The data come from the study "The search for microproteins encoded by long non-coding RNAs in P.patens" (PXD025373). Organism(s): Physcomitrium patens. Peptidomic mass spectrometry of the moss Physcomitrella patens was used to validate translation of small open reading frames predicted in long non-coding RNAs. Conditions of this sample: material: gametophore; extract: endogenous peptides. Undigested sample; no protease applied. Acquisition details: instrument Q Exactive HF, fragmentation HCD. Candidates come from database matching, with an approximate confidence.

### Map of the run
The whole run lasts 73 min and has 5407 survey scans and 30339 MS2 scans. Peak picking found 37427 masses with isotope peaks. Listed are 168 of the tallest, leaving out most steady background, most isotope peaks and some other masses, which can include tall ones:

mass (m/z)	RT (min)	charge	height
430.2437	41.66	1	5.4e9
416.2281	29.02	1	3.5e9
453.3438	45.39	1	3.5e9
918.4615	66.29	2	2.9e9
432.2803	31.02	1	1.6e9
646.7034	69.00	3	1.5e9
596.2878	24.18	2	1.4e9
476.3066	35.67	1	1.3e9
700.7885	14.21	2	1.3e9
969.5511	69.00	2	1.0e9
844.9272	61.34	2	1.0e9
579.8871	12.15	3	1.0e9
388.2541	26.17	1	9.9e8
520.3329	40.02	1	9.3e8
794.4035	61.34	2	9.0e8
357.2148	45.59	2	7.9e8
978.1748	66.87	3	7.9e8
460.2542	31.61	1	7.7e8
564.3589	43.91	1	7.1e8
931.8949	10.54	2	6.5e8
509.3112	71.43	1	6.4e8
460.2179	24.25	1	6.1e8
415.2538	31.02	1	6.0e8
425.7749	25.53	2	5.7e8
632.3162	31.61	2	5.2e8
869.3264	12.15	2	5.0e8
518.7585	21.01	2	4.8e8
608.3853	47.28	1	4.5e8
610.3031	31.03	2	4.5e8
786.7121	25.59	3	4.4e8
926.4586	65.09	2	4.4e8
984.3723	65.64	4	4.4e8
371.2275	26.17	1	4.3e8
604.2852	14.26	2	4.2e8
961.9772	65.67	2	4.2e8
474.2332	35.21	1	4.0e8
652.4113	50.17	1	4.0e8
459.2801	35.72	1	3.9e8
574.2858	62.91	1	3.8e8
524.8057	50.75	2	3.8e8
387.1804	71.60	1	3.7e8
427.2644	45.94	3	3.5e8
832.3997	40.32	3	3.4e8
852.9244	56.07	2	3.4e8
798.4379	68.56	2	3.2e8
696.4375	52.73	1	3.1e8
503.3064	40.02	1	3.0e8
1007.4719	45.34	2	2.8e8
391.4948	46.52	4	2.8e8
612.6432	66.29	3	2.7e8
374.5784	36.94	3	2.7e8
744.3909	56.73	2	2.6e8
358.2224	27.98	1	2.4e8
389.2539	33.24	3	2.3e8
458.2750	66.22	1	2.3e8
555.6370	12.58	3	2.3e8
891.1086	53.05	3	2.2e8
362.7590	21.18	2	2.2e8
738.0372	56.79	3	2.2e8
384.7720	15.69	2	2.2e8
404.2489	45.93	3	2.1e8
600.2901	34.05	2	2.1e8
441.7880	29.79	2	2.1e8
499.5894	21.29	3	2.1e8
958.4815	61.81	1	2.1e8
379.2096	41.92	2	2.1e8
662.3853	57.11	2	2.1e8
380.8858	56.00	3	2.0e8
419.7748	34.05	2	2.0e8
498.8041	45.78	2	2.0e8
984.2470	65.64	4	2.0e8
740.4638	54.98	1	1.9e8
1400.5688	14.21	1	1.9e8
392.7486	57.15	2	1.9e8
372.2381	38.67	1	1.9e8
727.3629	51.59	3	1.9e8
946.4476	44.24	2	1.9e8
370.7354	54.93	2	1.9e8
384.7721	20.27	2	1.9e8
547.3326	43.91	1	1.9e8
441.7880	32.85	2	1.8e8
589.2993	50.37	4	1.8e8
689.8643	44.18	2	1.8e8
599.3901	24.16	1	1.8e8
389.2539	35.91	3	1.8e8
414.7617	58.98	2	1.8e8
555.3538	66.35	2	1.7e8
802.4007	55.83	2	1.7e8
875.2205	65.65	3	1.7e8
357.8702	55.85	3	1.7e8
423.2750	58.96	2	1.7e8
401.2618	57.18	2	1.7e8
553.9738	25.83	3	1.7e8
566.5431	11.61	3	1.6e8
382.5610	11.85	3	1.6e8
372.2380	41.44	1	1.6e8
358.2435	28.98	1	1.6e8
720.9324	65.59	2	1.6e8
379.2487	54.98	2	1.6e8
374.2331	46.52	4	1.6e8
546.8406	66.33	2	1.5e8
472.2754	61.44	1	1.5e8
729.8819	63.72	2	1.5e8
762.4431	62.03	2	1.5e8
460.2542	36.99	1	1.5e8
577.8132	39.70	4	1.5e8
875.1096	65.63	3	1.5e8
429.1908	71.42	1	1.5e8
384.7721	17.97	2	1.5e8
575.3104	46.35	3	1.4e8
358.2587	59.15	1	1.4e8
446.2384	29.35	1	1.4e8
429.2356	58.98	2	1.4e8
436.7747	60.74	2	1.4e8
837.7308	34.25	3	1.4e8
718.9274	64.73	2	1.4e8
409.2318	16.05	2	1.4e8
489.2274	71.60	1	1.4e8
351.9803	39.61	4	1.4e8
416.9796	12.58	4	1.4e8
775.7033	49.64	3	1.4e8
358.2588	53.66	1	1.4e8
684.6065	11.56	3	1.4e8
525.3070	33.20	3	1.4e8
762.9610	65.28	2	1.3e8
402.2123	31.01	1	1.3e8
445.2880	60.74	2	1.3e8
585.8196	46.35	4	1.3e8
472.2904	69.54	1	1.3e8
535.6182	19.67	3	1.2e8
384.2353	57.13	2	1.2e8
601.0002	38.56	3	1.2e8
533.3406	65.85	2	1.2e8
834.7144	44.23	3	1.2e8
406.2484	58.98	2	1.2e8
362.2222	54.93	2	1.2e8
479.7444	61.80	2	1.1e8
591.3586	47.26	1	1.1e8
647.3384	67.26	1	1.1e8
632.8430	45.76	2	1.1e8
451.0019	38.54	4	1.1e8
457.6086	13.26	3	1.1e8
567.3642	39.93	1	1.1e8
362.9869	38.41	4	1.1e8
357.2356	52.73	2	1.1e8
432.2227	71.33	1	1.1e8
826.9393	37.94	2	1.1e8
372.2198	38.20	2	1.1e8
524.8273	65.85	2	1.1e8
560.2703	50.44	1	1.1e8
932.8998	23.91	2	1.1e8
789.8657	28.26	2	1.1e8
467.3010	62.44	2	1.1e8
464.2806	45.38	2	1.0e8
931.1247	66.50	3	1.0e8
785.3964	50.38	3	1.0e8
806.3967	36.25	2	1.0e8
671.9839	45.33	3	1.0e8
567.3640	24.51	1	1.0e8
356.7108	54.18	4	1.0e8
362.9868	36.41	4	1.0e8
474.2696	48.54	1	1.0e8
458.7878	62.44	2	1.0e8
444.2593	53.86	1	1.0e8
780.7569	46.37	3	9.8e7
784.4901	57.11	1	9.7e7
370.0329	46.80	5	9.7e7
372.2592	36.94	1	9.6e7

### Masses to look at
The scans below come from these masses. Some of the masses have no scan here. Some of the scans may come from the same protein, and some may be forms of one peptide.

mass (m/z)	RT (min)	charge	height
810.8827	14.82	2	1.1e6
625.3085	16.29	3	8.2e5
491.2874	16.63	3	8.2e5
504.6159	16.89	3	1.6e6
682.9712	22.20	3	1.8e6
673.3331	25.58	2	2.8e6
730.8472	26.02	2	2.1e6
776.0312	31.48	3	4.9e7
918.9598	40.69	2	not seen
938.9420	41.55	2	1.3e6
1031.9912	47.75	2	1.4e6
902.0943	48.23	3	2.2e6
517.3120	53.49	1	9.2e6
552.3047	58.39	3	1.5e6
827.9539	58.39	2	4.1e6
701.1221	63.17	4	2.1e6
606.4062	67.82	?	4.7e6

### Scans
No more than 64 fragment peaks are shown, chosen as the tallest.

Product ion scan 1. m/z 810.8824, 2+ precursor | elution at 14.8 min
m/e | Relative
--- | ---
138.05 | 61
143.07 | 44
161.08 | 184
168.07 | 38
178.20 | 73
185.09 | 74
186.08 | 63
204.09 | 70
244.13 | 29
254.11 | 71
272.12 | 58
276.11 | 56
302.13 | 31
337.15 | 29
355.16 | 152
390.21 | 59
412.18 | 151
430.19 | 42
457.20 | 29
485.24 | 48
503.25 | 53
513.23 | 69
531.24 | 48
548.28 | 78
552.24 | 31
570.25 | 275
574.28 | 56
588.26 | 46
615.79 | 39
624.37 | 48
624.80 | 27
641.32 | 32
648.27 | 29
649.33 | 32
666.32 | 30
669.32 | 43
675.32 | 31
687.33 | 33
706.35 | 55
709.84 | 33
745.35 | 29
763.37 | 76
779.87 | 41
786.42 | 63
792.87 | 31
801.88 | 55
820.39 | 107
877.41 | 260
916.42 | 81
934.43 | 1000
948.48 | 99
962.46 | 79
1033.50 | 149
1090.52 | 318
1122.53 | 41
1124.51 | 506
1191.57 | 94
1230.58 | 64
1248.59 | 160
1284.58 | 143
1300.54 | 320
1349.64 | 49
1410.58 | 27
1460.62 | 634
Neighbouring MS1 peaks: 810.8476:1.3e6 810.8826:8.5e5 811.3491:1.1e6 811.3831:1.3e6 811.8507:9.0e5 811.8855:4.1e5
Marked peaks:
- 934.43: y12
- 1090.52: y14
- 570.25: b7-H2O
- 877.41: y11
- 1248.59: y16
- 355.16: b4-H2O
- 412.18: b5-H2O
- 1033.50: y13
- 820.39: y10
- 1191.57: y15
- 916.42: y12-H2O
- 548.28: y6
- 763.37: y9
- 185.09: b2
- 254.11: b3-H2O
- 513.23: b6-H2O
- 1230.58: y16-H2O
- 390.21: y4
- 272.12: b3
- 706.35: y8
- 801.88: parent-H2O++
- 503.25: a6
- 1349.64: y17
- 531.24: b6
- 588.26: b7
- 669.32: b8-H2O
- 430.19: b5
- 615.79: y16-H2O++
- 687.33: b8
- 709.84: y18-H2O++
- 649.33: y7
- 675.32: y17++
- 666.32: y17-H2O++
- 244.13: a3
- 745.35: y9-H2O
- 624.80: y16++
Assignment: [Acetyl]-AASTGTGVGGGGGTGTGGTR
Confidence: 0.99
Protein: Protein CLP1 homolog (LOC112273924, A9RTM0)

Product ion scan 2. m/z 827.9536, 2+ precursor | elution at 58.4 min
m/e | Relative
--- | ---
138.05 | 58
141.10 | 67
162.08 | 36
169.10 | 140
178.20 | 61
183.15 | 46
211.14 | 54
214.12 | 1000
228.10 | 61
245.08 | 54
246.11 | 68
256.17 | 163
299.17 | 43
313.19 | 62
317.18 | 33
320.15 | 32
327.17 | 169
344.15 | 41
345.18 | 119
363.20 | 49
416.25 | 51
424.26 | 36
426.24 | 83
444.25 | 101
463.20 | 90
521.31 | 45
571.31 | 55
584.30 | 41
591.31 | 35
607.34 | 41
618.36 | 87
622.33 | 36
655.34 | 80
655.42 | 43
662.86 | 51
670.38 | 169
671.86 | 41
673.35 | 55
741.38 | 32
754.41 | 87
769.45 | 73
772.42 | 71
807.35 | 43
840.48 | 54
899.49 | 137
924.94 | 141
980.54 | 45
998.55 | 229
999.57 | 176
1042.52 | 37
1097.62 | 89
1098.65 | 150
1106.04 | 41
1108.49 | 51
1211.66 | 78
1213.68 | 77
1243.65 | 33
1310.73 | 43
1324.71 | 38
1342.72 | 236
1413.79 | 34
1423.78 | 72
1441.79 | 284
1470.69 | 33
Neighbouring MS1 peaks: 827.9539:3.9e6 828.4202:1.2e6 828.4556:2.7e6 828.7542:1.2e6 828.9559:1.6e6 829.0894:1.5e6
Marked peaks:
- 327.17: b4-H2O
- 345.18: b4
- 444.25: b5
- 426.24: b5-H2O
- 655.34: y8-H2O
- 1211.66: b14
- 246.11: b3
- 228.10: b3-H2O
- 673.35: y8
- 416.25: a5
- 1310.73: y15
- 584.30: y7-H2O
- 317.18: a4
Assignment: ASSVVAPVSLAAASPAAVS
Confidence: 0.90
Protein: Ribulose bisphosphate carboxylase small subunit, chloroplastic (LOC112280678, A9TT85)

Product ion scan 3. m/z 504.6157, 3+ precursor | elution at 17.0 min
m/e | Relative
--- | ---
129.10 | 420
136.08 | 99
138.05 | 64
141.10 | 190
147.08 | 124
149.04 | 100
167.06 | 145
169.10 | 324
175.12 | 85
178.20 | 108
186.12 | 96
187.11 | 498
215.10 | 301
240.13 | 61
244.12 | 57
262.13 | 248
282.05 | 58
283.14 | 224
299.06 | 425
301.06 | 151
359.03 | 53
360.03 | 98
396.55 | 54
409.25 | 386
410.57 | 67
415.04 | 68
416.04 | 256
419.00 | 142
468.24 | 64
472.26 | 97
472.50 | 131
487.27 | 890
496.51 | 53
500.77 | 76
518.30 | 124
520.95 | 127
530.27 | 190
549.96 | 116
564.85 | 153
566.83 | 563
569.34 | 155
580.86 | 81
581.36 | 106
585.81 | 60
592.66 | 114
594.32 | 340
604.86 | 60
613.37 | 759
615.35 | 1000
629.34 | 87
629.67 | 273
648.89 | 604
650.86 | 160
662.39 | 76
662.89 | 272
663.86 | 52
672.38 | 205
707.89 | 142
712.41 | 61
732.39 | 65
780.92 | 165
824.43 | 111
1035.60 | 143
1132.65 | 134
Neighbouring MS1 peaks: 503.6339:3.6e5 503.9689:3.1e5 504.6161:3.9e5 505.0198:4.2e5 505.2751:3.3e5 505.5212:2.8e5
Marked peaks:
- 615.35: y12++
- 566.83: y11++
- 169.10: b2
- 283.14: b3
- 672.38: y13++
- 141.10: a2
- 569.34: y5
- 1035.60: y10
- 707.89: y14++
- 1132.65: y11
- 518.30: y10++
- 472.26: b10++
- 175.12: y1
- 410.57: y12+++
- 663.86: y13-NH3++
Assignment: PANPPPSGPKPPISR
Confidence: 0.99
Protein: VQ domain-containing protein (LOC112278727, A0A2K1L4M5)

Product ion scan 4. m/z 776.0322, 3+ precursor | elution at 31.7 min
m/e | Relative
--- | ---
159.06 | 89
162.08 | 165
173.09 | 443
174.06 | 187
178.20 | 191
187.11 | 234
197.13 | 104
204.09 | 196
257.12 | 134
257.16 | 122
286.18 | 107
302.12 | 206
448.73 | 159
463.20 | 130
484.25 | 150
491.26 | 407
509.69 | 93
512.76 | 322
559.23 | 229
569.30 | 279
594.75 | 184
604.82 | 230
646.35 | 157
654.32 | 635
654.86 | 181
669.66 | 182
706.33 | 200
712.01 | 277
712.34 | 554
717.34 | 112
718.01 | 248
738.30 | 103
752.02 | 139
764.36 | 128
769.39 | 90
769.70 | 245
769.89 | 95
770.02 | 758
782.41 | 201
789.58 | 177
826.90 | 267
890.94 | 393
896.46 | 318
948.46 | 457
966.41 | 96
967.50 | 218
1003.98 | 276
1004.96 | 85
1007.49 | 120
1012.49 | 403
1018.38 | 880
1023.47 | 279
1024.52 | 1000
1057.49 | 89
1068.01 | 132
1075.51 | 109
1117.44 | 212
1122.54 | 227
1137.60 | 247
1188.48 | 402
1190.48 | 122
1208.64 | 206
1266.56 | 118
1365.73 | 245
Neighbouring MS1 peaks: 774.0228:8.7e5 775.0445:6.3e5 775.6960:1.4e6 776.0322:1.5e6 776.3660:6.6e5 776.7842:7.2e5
Marked peaks: nothing assigned
Assignment: not identified

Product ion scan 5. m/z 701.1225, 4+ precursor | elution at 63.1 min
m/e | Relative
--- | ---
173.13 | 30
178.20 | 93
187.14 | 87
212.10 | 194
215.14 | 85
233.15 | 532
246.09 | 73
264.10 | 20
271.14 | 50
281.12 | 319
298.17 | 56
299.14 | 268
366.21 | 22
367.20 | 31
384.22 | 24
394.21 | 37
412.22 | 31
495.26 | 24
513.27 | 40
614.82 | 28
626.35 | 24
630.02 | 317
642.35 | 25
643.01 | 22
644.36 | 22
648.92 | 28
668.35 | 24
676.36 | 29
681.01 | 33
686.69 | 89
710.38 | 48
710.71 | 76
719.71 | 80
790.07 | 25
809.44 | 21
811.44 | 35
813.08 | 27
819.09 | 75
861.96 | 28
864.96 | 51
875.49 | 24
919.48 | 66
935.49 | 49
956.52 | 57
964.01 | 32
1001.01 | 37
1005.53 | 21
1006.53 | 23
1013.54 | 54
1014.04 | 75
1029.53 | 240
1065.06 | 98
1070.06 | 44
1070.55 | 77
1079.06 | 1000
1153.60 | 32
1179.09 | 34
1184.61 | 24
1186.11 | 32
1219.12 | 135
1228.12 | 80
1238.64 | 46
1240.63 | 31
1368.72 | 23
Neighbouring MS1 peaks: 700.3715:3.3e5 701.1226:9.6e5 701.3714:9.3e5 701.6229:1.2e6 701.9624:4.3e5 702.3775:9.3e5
Marked peaks: nothing assigned
Assignment: not identified

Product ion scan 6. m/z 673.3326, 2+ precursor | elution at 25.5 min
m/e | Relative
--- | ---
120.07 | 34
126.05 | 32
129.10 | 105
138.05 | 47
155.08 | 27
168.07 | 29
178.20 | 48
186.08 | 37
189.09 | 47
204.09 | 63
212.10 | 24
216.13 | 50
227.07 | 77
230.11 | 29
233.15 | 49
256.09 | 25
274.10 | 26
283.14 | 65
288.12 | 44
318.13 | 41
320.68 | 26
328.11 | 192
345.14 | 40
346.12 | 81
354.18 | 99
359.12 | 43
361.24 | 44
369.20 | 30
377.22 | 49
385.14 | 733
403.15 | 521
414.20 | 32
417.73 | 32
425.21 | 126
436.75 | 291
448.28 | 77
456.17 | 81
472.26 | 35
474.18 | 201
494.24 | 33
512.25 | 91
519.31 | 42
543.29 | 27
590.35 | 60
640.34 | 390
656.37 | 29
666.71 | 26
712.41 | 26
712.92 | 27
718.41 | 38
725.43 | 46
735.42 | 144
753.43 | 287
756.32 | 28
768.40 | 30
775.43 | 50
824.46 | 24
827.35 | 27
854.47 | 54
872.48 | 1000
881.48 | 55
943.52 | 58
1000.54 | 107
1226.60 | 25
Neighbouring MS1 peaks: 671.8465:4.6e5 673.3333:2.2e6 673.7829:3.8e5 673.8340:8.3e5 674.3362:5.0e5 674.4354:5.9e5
Marked peaks:
- 872.48: y10
- 385.14: b4-H2O
- 403.15: b4
- 436.75: y10++
- 474.18: b5
- 328.11: b3-H2O
- 425.21: int. PGGAAA
- 1000.54: y12
- 354.18: int. PGGAA
- 456.17: b5-H2O
- 346.12: b3
- 227.07: b2-H2O
- 448.28: y4
- 283.14: int. GAPG
- 590.35: y6
- 943.52: y11
- 854.47: y10-H2O
- 775.43: y9
- 216.13: int. SK
- 233.15: y2
- 361.24: y3
- 519.31: y5
- 318.13: a3
- 345.14: int. DTGA
- 718.41: y8
- 472.26: y11++
- 120.07: y1
- 230.11: int. TGA
- 756.32: b9
- 155.08: int. PG
- 827.35: b10
- 274.10: int. DTG
- 1226.60: b14
- 256.09: int. DTG-H2O
- 212.10: int. PGG
Assignment: [Acetyl]-SDTGAPGGAAASKIT
Confidence: 0.99
Protein: Nucleosome assembly protein (LOC112280406, A0A2K1KTH6)

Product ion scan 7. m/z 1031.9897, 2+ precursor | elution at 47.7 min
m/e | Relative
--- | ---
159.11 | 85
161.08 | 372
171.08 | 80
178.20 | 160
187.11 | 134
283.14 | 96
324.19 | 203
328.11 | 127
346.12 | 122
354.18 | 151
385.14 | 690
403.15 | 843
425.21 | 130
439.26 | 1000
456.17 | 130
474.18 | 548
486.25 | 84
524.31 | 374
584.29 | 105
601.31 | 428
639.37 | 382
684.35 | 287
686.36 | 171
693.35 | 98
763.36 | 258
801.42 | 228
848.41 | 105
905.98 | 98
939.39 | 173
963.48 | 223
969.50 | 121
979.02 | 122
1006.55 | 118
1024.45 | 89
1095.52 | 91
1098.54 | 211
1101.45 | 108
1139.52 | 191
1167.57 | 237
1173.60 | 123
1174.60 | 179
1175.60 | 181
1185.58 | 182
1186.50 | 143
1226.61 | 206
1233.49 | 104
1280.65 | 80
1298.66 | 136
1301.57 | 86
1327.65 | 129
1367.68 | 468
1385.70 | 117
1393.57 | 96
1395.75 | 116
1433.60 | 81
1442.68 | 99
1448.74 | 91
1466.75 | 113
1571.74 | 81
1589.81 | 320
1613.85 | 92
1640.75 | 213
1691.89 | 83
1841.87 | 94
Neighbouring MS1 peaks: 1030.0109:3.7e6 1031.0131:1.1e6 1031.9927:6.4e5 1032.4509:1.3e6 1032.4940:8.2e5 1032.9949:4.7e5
Against scan 6, this peptide measures about 717.31 Da heavier. Shared peaks include scan 6's b3, b4, b5 and b14. Moved by the same mass: that scan's y10 to 1589.81 (y17 here).
Marked peaks:
- 403.15: b4
- 385.14: b4-H2O
- 474.18: b5
- 1589.81: y17
- 1640.75: b18-H2O
- 1226.61: b14
- 354.18: int. PGGAA
- 187.11: y2-H2O
- 456.17: b5-H2O
- 425.21: int. PGGAAA
- 1327.65: b15
- 328.11: b3-H2O
- 346.12: b3
- 1442.68: b16
- 283.14: int. GAPG
Assignment: [Acetyl]-SDTGAPGGAAASKITDESISVS
Confidence: 0.90
Protein: Nucleosome assembly protein (LOC112280406, A0A2K1KTH6)

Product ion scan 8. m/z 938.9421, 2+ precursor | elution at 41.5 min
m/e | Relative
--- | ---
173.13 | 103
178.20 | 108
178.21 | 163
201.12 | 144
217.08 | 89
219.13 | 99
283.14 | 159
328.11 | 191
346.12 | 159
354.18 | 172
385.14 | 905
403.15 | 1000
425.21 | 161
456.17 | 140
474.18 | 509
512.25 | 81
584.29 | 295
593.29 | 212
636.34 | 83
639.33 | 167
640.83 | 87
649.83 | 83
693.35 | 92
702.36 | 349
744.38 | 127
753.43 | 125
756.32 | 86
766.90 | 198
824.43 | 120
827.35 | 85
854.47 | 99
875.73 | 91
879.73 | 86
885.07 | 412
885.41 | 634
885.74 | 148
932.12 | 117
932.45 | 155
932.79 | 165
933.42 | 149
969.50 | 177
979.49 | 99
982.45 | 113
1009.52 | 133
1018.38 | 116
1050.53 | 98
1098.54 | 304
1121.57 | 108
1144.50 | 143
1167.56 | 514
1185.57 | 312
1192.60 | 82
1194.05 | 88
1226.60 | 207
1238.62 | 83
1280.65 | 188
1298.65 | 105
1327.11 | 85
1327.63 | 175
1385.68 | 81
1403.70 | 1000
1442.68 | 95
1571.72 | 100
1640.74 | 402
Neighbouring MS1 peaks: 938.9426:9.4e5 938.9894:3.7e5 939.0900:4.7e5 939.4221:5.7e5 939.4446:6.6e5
Relative to scan 7, the neutral mass is about 186.10 Da lighter. Recurring here: scan 7's b3, b4, b5, b14 and b16. Shifted by that mass: scan 7's y17 to 1403.70 (y15 here).
Marked peaks:
- 403.15: b4
- 1403.70: y15
- 385.14: b4-H2O
- 474.18: b5
- 1640.74: b18-H2O
- 702.36: y15++
- 1226.60: b14
- 328.11: b3-H2O
- 354.18: int. PGGAA
- 425.21: int. PGGAAA
- 283.14: int. GAPG
- 346.12: b3
- 201.12: y2-H2O
- 456.17: b5-H2O
- 1121.57: y11
- 1571.72: b17
- 219.13: y2
- 979.49: y9
- 1050.53: y10
- 1442.68: b16
- 693.35: y15-H2O++
- 217.08: a2
- 756.32: b9
- 827.35: b10
- 1192.60: y12
- 1385.68: y15-H2O
Assignment: [Acetyl]-SDTGAPGGAAASKITDESIS
Confidence: 0.99
Protein: Nucleosome assembly protein (LOC112280406, A0A2K1KTH6)

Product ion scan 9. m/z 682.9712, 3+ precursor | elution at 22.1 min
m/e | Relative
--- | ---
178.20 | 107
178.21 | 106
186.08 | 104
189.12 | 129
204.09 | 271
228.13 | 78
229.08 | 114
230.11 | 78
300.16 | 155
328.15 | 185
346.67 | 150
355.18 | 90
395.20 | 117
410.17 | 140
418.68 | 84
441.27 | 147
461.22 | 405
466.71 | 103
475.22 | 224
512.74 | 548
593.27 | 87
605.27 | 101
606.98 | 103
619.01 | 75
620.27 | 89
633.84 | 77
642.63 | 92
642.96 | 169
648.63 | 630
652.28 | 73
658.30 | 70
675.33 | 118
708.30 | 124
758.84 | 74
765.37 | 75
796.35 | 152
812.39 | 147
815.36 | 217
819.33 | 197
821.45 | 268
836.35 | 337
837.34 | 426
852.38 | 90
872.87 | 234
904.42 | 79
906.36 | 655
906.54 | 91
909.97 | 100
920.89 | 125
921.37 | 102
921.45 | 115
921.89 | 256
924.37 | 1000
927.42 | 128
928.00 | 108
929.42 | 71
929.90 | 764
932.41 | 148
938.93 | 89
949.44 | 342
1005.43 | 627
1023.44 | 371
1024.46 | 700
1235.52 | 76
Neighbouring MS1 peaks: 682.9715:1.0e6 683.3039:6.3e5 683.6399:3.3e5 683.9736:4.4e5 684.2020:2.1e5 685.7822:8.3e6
Marked peaks:
- 924.37: b8
- 929.90: b16++
- 1024.46: y9
- 906.36: b8-H2O
- 1005.43: b9-H2O
- 512.74: y9++
- 837.34: b7
- 1023.44: b9
- 872.87: b15++
- 815.36: b14++
- 819.33: b7-H2O
- 328.15: b3
- 300.16: a3
- 796.35: y14++
- 812.39: y7
- 410.17: b7-H2O++
- 189.12: y2
- 927.42: y8
- 920.89: b16-H2O++
- 708.30: b6
- 675.33: y6
- 229.08: b2
- 921.37: b16-NH3++
- 593.27: b5
- 228.13: int. VQ
- 1235.52: b11
Assignment: [Acetyl]-ADVQHDESVPDHKEDNIG
Confidence: 0.99
Protein: Eukaryotic translation initiation factor 2 subunit beta (LOC112282382, A9SM90)

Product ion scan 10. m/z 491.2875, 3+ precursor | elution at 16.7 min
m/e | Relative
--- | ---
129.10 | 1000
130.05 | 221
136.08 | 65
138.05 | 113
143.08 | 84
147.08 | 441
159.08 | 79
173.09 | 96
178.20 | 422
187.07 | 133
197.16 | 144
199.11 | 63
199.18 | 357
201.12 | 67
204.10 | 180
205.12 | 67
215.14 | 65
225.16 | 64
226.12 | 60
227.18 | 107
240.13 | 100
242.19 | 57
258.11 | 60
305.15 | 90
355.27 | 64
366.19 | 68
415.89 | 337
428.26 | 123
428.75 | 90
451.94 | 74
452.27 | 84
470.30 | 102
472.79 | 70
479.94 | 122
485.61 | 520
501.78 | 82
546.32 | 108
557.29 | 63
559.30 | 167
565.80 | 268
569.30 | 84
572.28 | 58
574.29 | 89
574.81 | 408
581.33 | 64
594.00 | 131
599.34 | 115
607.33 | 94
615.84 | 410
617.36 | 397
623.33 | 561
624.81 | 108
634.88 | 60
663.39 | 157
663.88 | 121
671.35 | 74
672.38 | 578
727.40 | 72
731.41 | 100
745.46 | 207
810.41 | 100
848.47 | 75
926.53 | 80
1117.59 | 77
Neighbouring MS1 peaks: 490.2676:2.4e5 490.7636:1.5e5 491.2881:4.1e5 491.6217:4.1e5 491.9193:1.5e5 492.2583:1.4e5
Marked peaks:
- 672.38: y12++
- 485.61: parent-NH3+++
- 147.08: y1
- 615.84: y11++
- 617.36: y6
- 199.18: int. LI-CO
- 130.05: y1-NH3
- 745.46: y7
- 204.10: y2
- 559.30: y10++
- 663.39: b12++
- 187.07: y2-NH3
- 599.34: b5
- 546.32: y5
- 227.18: int. LI
- 470.30: b4
- 607.33: y11-NH3++
- 305.15: y3
- 428.75: y8-NH3++
- 501.78: y9++
- 926.53: b8
- 159.08: int. TG
- 1117.59: y10
- 727.40: b6
- 215.14: int. IT
- 225.16: b2-NH3
- 581.33: b5-H2O
- 355.27: b3
- 258.11: int. EQ
- 634.88: b11++
- 242.19: b2
Assignment: KLIDEQKAKITGQ
Confidence: 0.99
Protein: Cyanobacterial aminoacyl-tRNA synthetase CAAD domain-containing protein (LOC112294764, A9SNI1)

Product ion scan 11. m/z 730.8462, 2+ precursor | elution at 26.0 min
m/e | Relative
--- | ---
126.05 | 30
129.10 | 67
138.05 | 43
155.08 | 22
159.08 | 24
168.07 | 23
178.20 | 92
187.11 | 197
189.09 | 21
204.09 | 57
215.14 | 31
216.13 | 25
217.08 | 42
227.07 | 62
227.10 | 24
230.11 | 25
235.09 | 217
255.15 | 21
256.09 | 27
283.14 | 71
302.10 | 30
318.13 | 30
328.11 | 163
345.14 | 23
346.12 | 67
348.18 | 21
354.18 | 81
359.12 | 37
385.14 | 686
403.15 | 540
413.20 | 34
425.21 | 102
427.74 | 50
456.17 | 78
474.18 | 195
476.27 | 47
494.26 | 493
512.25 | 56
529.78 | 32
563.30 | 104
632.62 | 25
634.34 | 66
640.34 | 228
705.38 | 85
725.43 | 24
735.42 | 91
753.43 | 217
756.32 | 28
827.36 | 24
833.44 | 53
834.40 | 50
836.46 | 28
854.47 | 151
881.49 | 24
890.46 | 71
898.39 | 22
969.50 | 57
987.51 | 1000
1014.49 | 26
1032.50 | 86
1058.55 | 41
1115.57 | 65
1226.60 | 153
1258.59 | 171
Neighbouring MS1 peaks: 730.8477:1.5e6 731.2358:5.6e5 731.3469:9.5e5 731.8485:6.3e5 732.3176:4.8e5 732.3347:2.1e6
Compared with scan 6, the neutral mass is about 115.03 Da heavier. Recurring here: that scan's b3, b4, b5, b9, b10 and b14. Moved by the same mass: scan 6's y1 to 235.09 (y2 here), y2 to 348.18 (y3 here), y3 to 476.27 (y4 here), y4 to 563.30 (y5 here), y5 to 634.34 (y6 here).
Marked peaks:
- 987.51: y11
- 385.14: b4-H2O
- 403.15: b4
- 494.26: y11++
- 235.09: y2
- 474.18: b5
- 328.11: b3-H2O
- 1226.60: b14
- 563.30: y5
- 425.21: int. PGGAAA
- 705.38: y7
- 354.18: int. PGGAA
- 456.17: b5-H2O
- 283.14: int. GAPG
- 890.46: y10
- 346.12: b3
- 634.34: y6
- 1115.57: y13
- 227.07: b2-H2O
- 969.50: y11-H2O
- 833.44: y9
- 476.27: y4
- 217.08: a2
- 1058.55: y12
- 529.78: y12++
- 215.14: int. IT
- 318.13: a3
- 756.32: b9
- 230.11: int. TGA
- 216.13: int. SK
- 159.08: int. TG
- 827.36: b10
- 345.14: int. DTGA
- 155.08: int. PG
- 898.39: b11
- 348.18: y3
Assignment: [Acetyl]-SDTGAPGGAAASKITD
Confidence: 0.99
Protein: Nucleosome assembly protein (LOC112280406, A0A2K1KTH6)

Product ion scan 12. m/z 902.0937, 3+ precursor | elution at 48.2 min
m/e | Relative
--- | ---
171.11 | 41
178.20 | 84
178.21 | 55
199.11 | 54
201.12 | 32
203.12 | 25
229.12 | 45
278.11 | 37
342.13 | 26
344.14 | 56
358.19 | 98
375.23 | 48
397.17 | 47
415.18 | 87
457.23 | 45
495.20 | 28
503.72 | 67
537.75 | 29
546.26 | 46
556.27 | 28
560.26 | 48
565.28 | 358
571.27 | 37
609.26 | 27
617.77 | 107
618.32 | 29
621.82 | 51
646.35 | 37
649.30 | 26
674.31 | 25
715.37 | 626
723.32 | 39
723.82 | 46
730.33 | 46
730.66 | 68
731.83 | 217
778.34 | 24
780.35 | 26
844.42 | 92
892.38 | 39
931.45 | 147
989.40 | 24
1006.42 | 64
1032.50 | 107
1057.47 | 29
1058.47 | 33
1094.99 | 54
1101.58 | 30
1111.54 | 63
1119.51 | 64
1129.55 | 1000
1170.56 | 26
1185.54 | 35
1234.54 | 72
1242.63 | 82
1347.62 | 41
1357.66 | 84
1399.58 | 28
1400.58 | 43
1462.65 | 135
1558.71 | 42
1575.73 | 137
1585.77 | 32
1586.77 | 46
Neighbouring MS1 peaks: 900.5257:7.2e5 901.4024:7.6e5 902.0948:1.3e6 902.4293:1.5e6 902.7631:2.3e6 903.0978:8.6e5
Marked peaks:
- 1129.55: y11
- 715.37: y7
- 565.28: y11++
- 731.83: b12++
- 931.45: y9
- 1575.73: b13
- 1462.65: b12
- 617.77: b10++
- 1032.50: y10
- 358.19: y7++
- 844.42: y8
- 415.18: int. PTSE
- 1357.66: y13
- 1242.63: y12
- 1234.54: b10
- 503.72: b8++
- 1006.42: b8
- 1119.51: b9
- 1111.54: y11-H2O
- 344.14: int. DLD
- 199.11: int. PT
- 621.82: y12++
- 375.23: y3
- 560.26: b9++
- 723.82: b12-NH3++ 13C
- 1586.77: y15 13C
- 457.23: int. IDLD
- 229.12: int. ID
- 1558.71: b13-NH3
- 171.11: int. PT-CO
- 1347.62: b11
- 723.32: b12-NH3++
- 892.38: b7
- 278.11: b2
- 1585.77: y15
- 201.12: y2-H2O
- 618.32: y6
- 556.27: y11-H2O++
- 495.20: b8-NH3++
- 609.26: b10-NH3++
- 649.30: b5
- 674.31: b11++
- 778.34: b6
- 989.40: b8-NH3
Assignment: YNQKDENNIDLDLPTSEPGADRIS
Confidence: 0.99
Protein: Uncharacterized protein (LOC112282080, A0A2K1KL23)

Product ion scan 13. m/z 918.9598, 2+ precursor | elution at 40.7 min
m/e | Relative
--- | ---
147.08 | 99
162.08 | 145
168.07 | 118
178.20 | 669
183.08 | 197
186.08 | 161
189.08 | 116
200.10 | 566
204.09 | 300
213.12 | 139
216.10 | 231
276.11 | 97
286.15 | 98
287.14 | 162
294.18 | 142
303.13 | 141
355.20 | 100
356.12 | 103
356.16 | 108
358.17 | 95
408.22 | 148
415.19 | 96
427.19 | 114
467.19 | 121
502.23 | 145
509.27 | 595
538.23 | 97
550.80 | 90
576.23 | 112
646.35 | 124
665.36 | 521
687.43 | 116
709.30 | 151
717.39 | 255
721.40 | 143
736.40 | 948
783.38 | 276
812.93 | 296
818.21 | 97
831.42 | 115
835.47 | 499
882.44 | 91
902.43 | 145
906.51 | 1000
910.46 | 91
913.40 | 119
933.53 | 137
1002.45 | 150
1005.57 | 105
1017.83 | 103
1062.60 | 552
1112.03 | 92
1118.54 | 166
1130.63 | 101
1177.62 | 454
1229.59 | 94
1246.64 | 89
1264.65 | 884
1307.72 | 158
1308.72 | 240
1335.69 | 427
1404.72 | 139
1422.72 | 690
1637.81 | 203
Marked peaks:
- 906.51: y9
- 736.40: y7
- 1264.65: y13
- 1422.72: y15
- 509.27: y4
- 200.10: b2
- 1062.60: y11
- 665.36: y6
- 835.47: y8
- 1177.62: y12
- 1335.69: y14
- 216.10: int. QS
- 1637.81: y17
- 183.08: b2-NH3
- 287.14: b3
- 1002.45: b11
- 408.22: y3
- 502.23: b5
- 294.18: y2
- 303.13: int. SQS
- 1404.72: y15-H2O
- 913.40: b10-H2O
- 1005.57: y10
- 415.19: b4
- 1229.59: b14
- 1246.64: y13-H2O
Assignment: AQSQSASDGVAVAGVTNFK
Confidence: 0.99
Protein: UspA domain-containing protein (LOC112286273, A0A7I4ELM7)

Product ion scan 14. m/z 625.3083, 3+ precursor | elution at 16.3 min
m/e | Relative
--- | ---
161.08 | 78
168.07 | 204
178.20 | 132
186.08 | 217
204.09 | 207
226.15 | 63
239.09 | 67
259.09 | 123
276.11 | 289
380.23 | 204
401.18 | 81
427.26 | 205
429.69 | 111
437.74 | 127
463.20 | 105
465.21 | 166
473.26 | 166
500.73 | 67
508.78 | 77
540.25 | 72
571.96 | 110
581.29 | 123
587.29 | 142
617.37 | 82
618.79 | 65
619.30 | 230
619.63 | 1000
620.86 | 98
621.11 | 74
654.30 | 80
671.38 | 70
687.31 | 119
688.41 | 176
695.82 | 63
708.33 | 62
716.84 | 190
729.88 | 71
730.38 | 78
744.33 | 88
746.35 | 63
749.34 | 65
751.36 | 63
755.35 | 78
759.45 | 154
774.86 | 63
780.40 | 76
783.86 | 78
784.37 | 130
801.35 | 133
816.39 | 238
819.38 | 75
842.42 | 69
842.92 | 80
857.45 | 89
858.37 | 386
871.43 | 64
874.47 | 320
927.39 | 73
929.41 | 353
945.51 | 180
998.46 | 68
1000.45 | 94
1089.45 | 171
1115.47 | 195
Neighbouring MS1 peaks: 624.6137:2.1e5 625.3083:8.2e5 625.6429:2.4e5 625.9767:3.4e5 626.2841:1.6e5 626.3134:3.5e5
Marked peaks:
- 619.63: parent-NH3+++
- 858.37: b10
- 929.41: b11
- 874.47: y8
- 619.30: parent-H2O+++
- 380.23: y7++
- 1115.47: b13
- 945.51: y9
- 688.41: y6
- 473.26: y9++
- 465.21: b11++
- 759.45: y7
- 801.35: b9
- 437.74: y8++
- 687.31: b7
- 429.69: b10++
- 1000.45: b12
- 857.45: y8-NH3
- 744.33: b8
- 617.37: y5
- 401.18: b9++
- 508.78: y10++
- 540.25: b6-H2O
- 671.38: y6-NH3
- 500.73: b12++
- 871.43: b19++
Assignment: [Acetyl]-GSRAGSEGGGAADAAKRSLN
Confidence: 0.99
Protein: CBS domain-containing protein (LOC112284914, A0A2K1KB59)

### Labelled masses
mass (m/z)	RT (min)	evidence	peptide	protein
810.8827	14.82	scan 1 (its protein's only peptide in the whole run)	[Acetyl]-AASTGTGVGGGGGTGTGGTR	Protein CLP1 homolog (A9RTM0) (rests on one peptide)
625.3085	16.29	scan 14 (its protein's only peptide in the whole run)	[Acetyl]-GSRAGSEGGGAADAAKRSLN	CBS domain-containing protein (A0A2K1KB59) (rests on one peptide)
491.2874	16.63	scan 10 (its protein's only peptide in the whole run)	KLIDEQKAKITGQ	Cyanobacterial aminoacyl-tRNA synthetase CAAD domain-containing protein (A9SNI1) (rests on one peptide)
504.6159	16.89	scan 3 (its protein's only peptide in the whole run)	PANPPPSGPKPPISR	VQ domain-containing protein (A0A2K1L4M5) (rests on one peptide)
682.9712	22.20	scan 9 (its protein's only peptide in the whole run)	[Acetyl]-ADVQHDESVPDHKEDNIG	Eukaryotic translation initiation factor 2 subunit beta (A9SM90) (rests on one peptide)
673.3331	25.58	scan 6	[Acetyl]-SDTGAPGGAAASKIT	Nucleosome assembly protein (A0A2K1KTH6)
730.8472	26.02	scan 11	[Acetyl]-SDTGAPGGAAASKITD	Nucleosome assembly protein (A0A2K1KTH6)
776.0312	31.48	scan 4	not assigned	-
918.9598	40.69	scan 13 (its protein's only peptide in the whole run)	AQSQSASDGVAVAGVTNFK	UspA domain-containing protein (A0A7I4ELM7) (rests on one peptide)
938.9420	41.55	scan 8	[Acetyl]-SDTGAPGGAAASKITDESIS	Nucleosome assembly protein (A0A2K1KTH6)
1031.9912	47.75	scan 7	[Acetyl]-SDTGAPGGAAASKITDESISVS	Nucleosome assembly protein (A0A2K1KTH6)
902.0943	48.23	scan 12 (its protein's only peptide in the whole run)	YNQKDENNIDLDLPTSEPGADRIS	Uncharacterized protein (A0A2K1KL23) (rests on one peptide)
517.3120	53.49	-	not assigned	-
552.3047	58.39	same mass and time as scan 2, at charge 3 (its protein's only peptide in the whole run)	ASSVVAPVSLAAASPAAVS	Ribulose bisphosphate carboxylase small subunit, chloroplastic (A9TT85) (rests on one peptide)
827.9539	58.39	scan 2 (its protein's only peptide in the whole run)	ASSVVAPVSLAAASPAAVS	Ribulose bisphosphate carboxylase small subunit, chloroplastic (A9TT85) (rests on one peptide)
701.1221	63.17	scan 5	not assigned	-
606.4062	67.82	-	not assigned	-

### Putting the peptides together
- Scans 6, 7, 8 and 11: 4 peptides of Nucleosome assembly protein (LOC112280406, A0A2K1KTH6). These scans cover residues 2-23 of its 367 residues.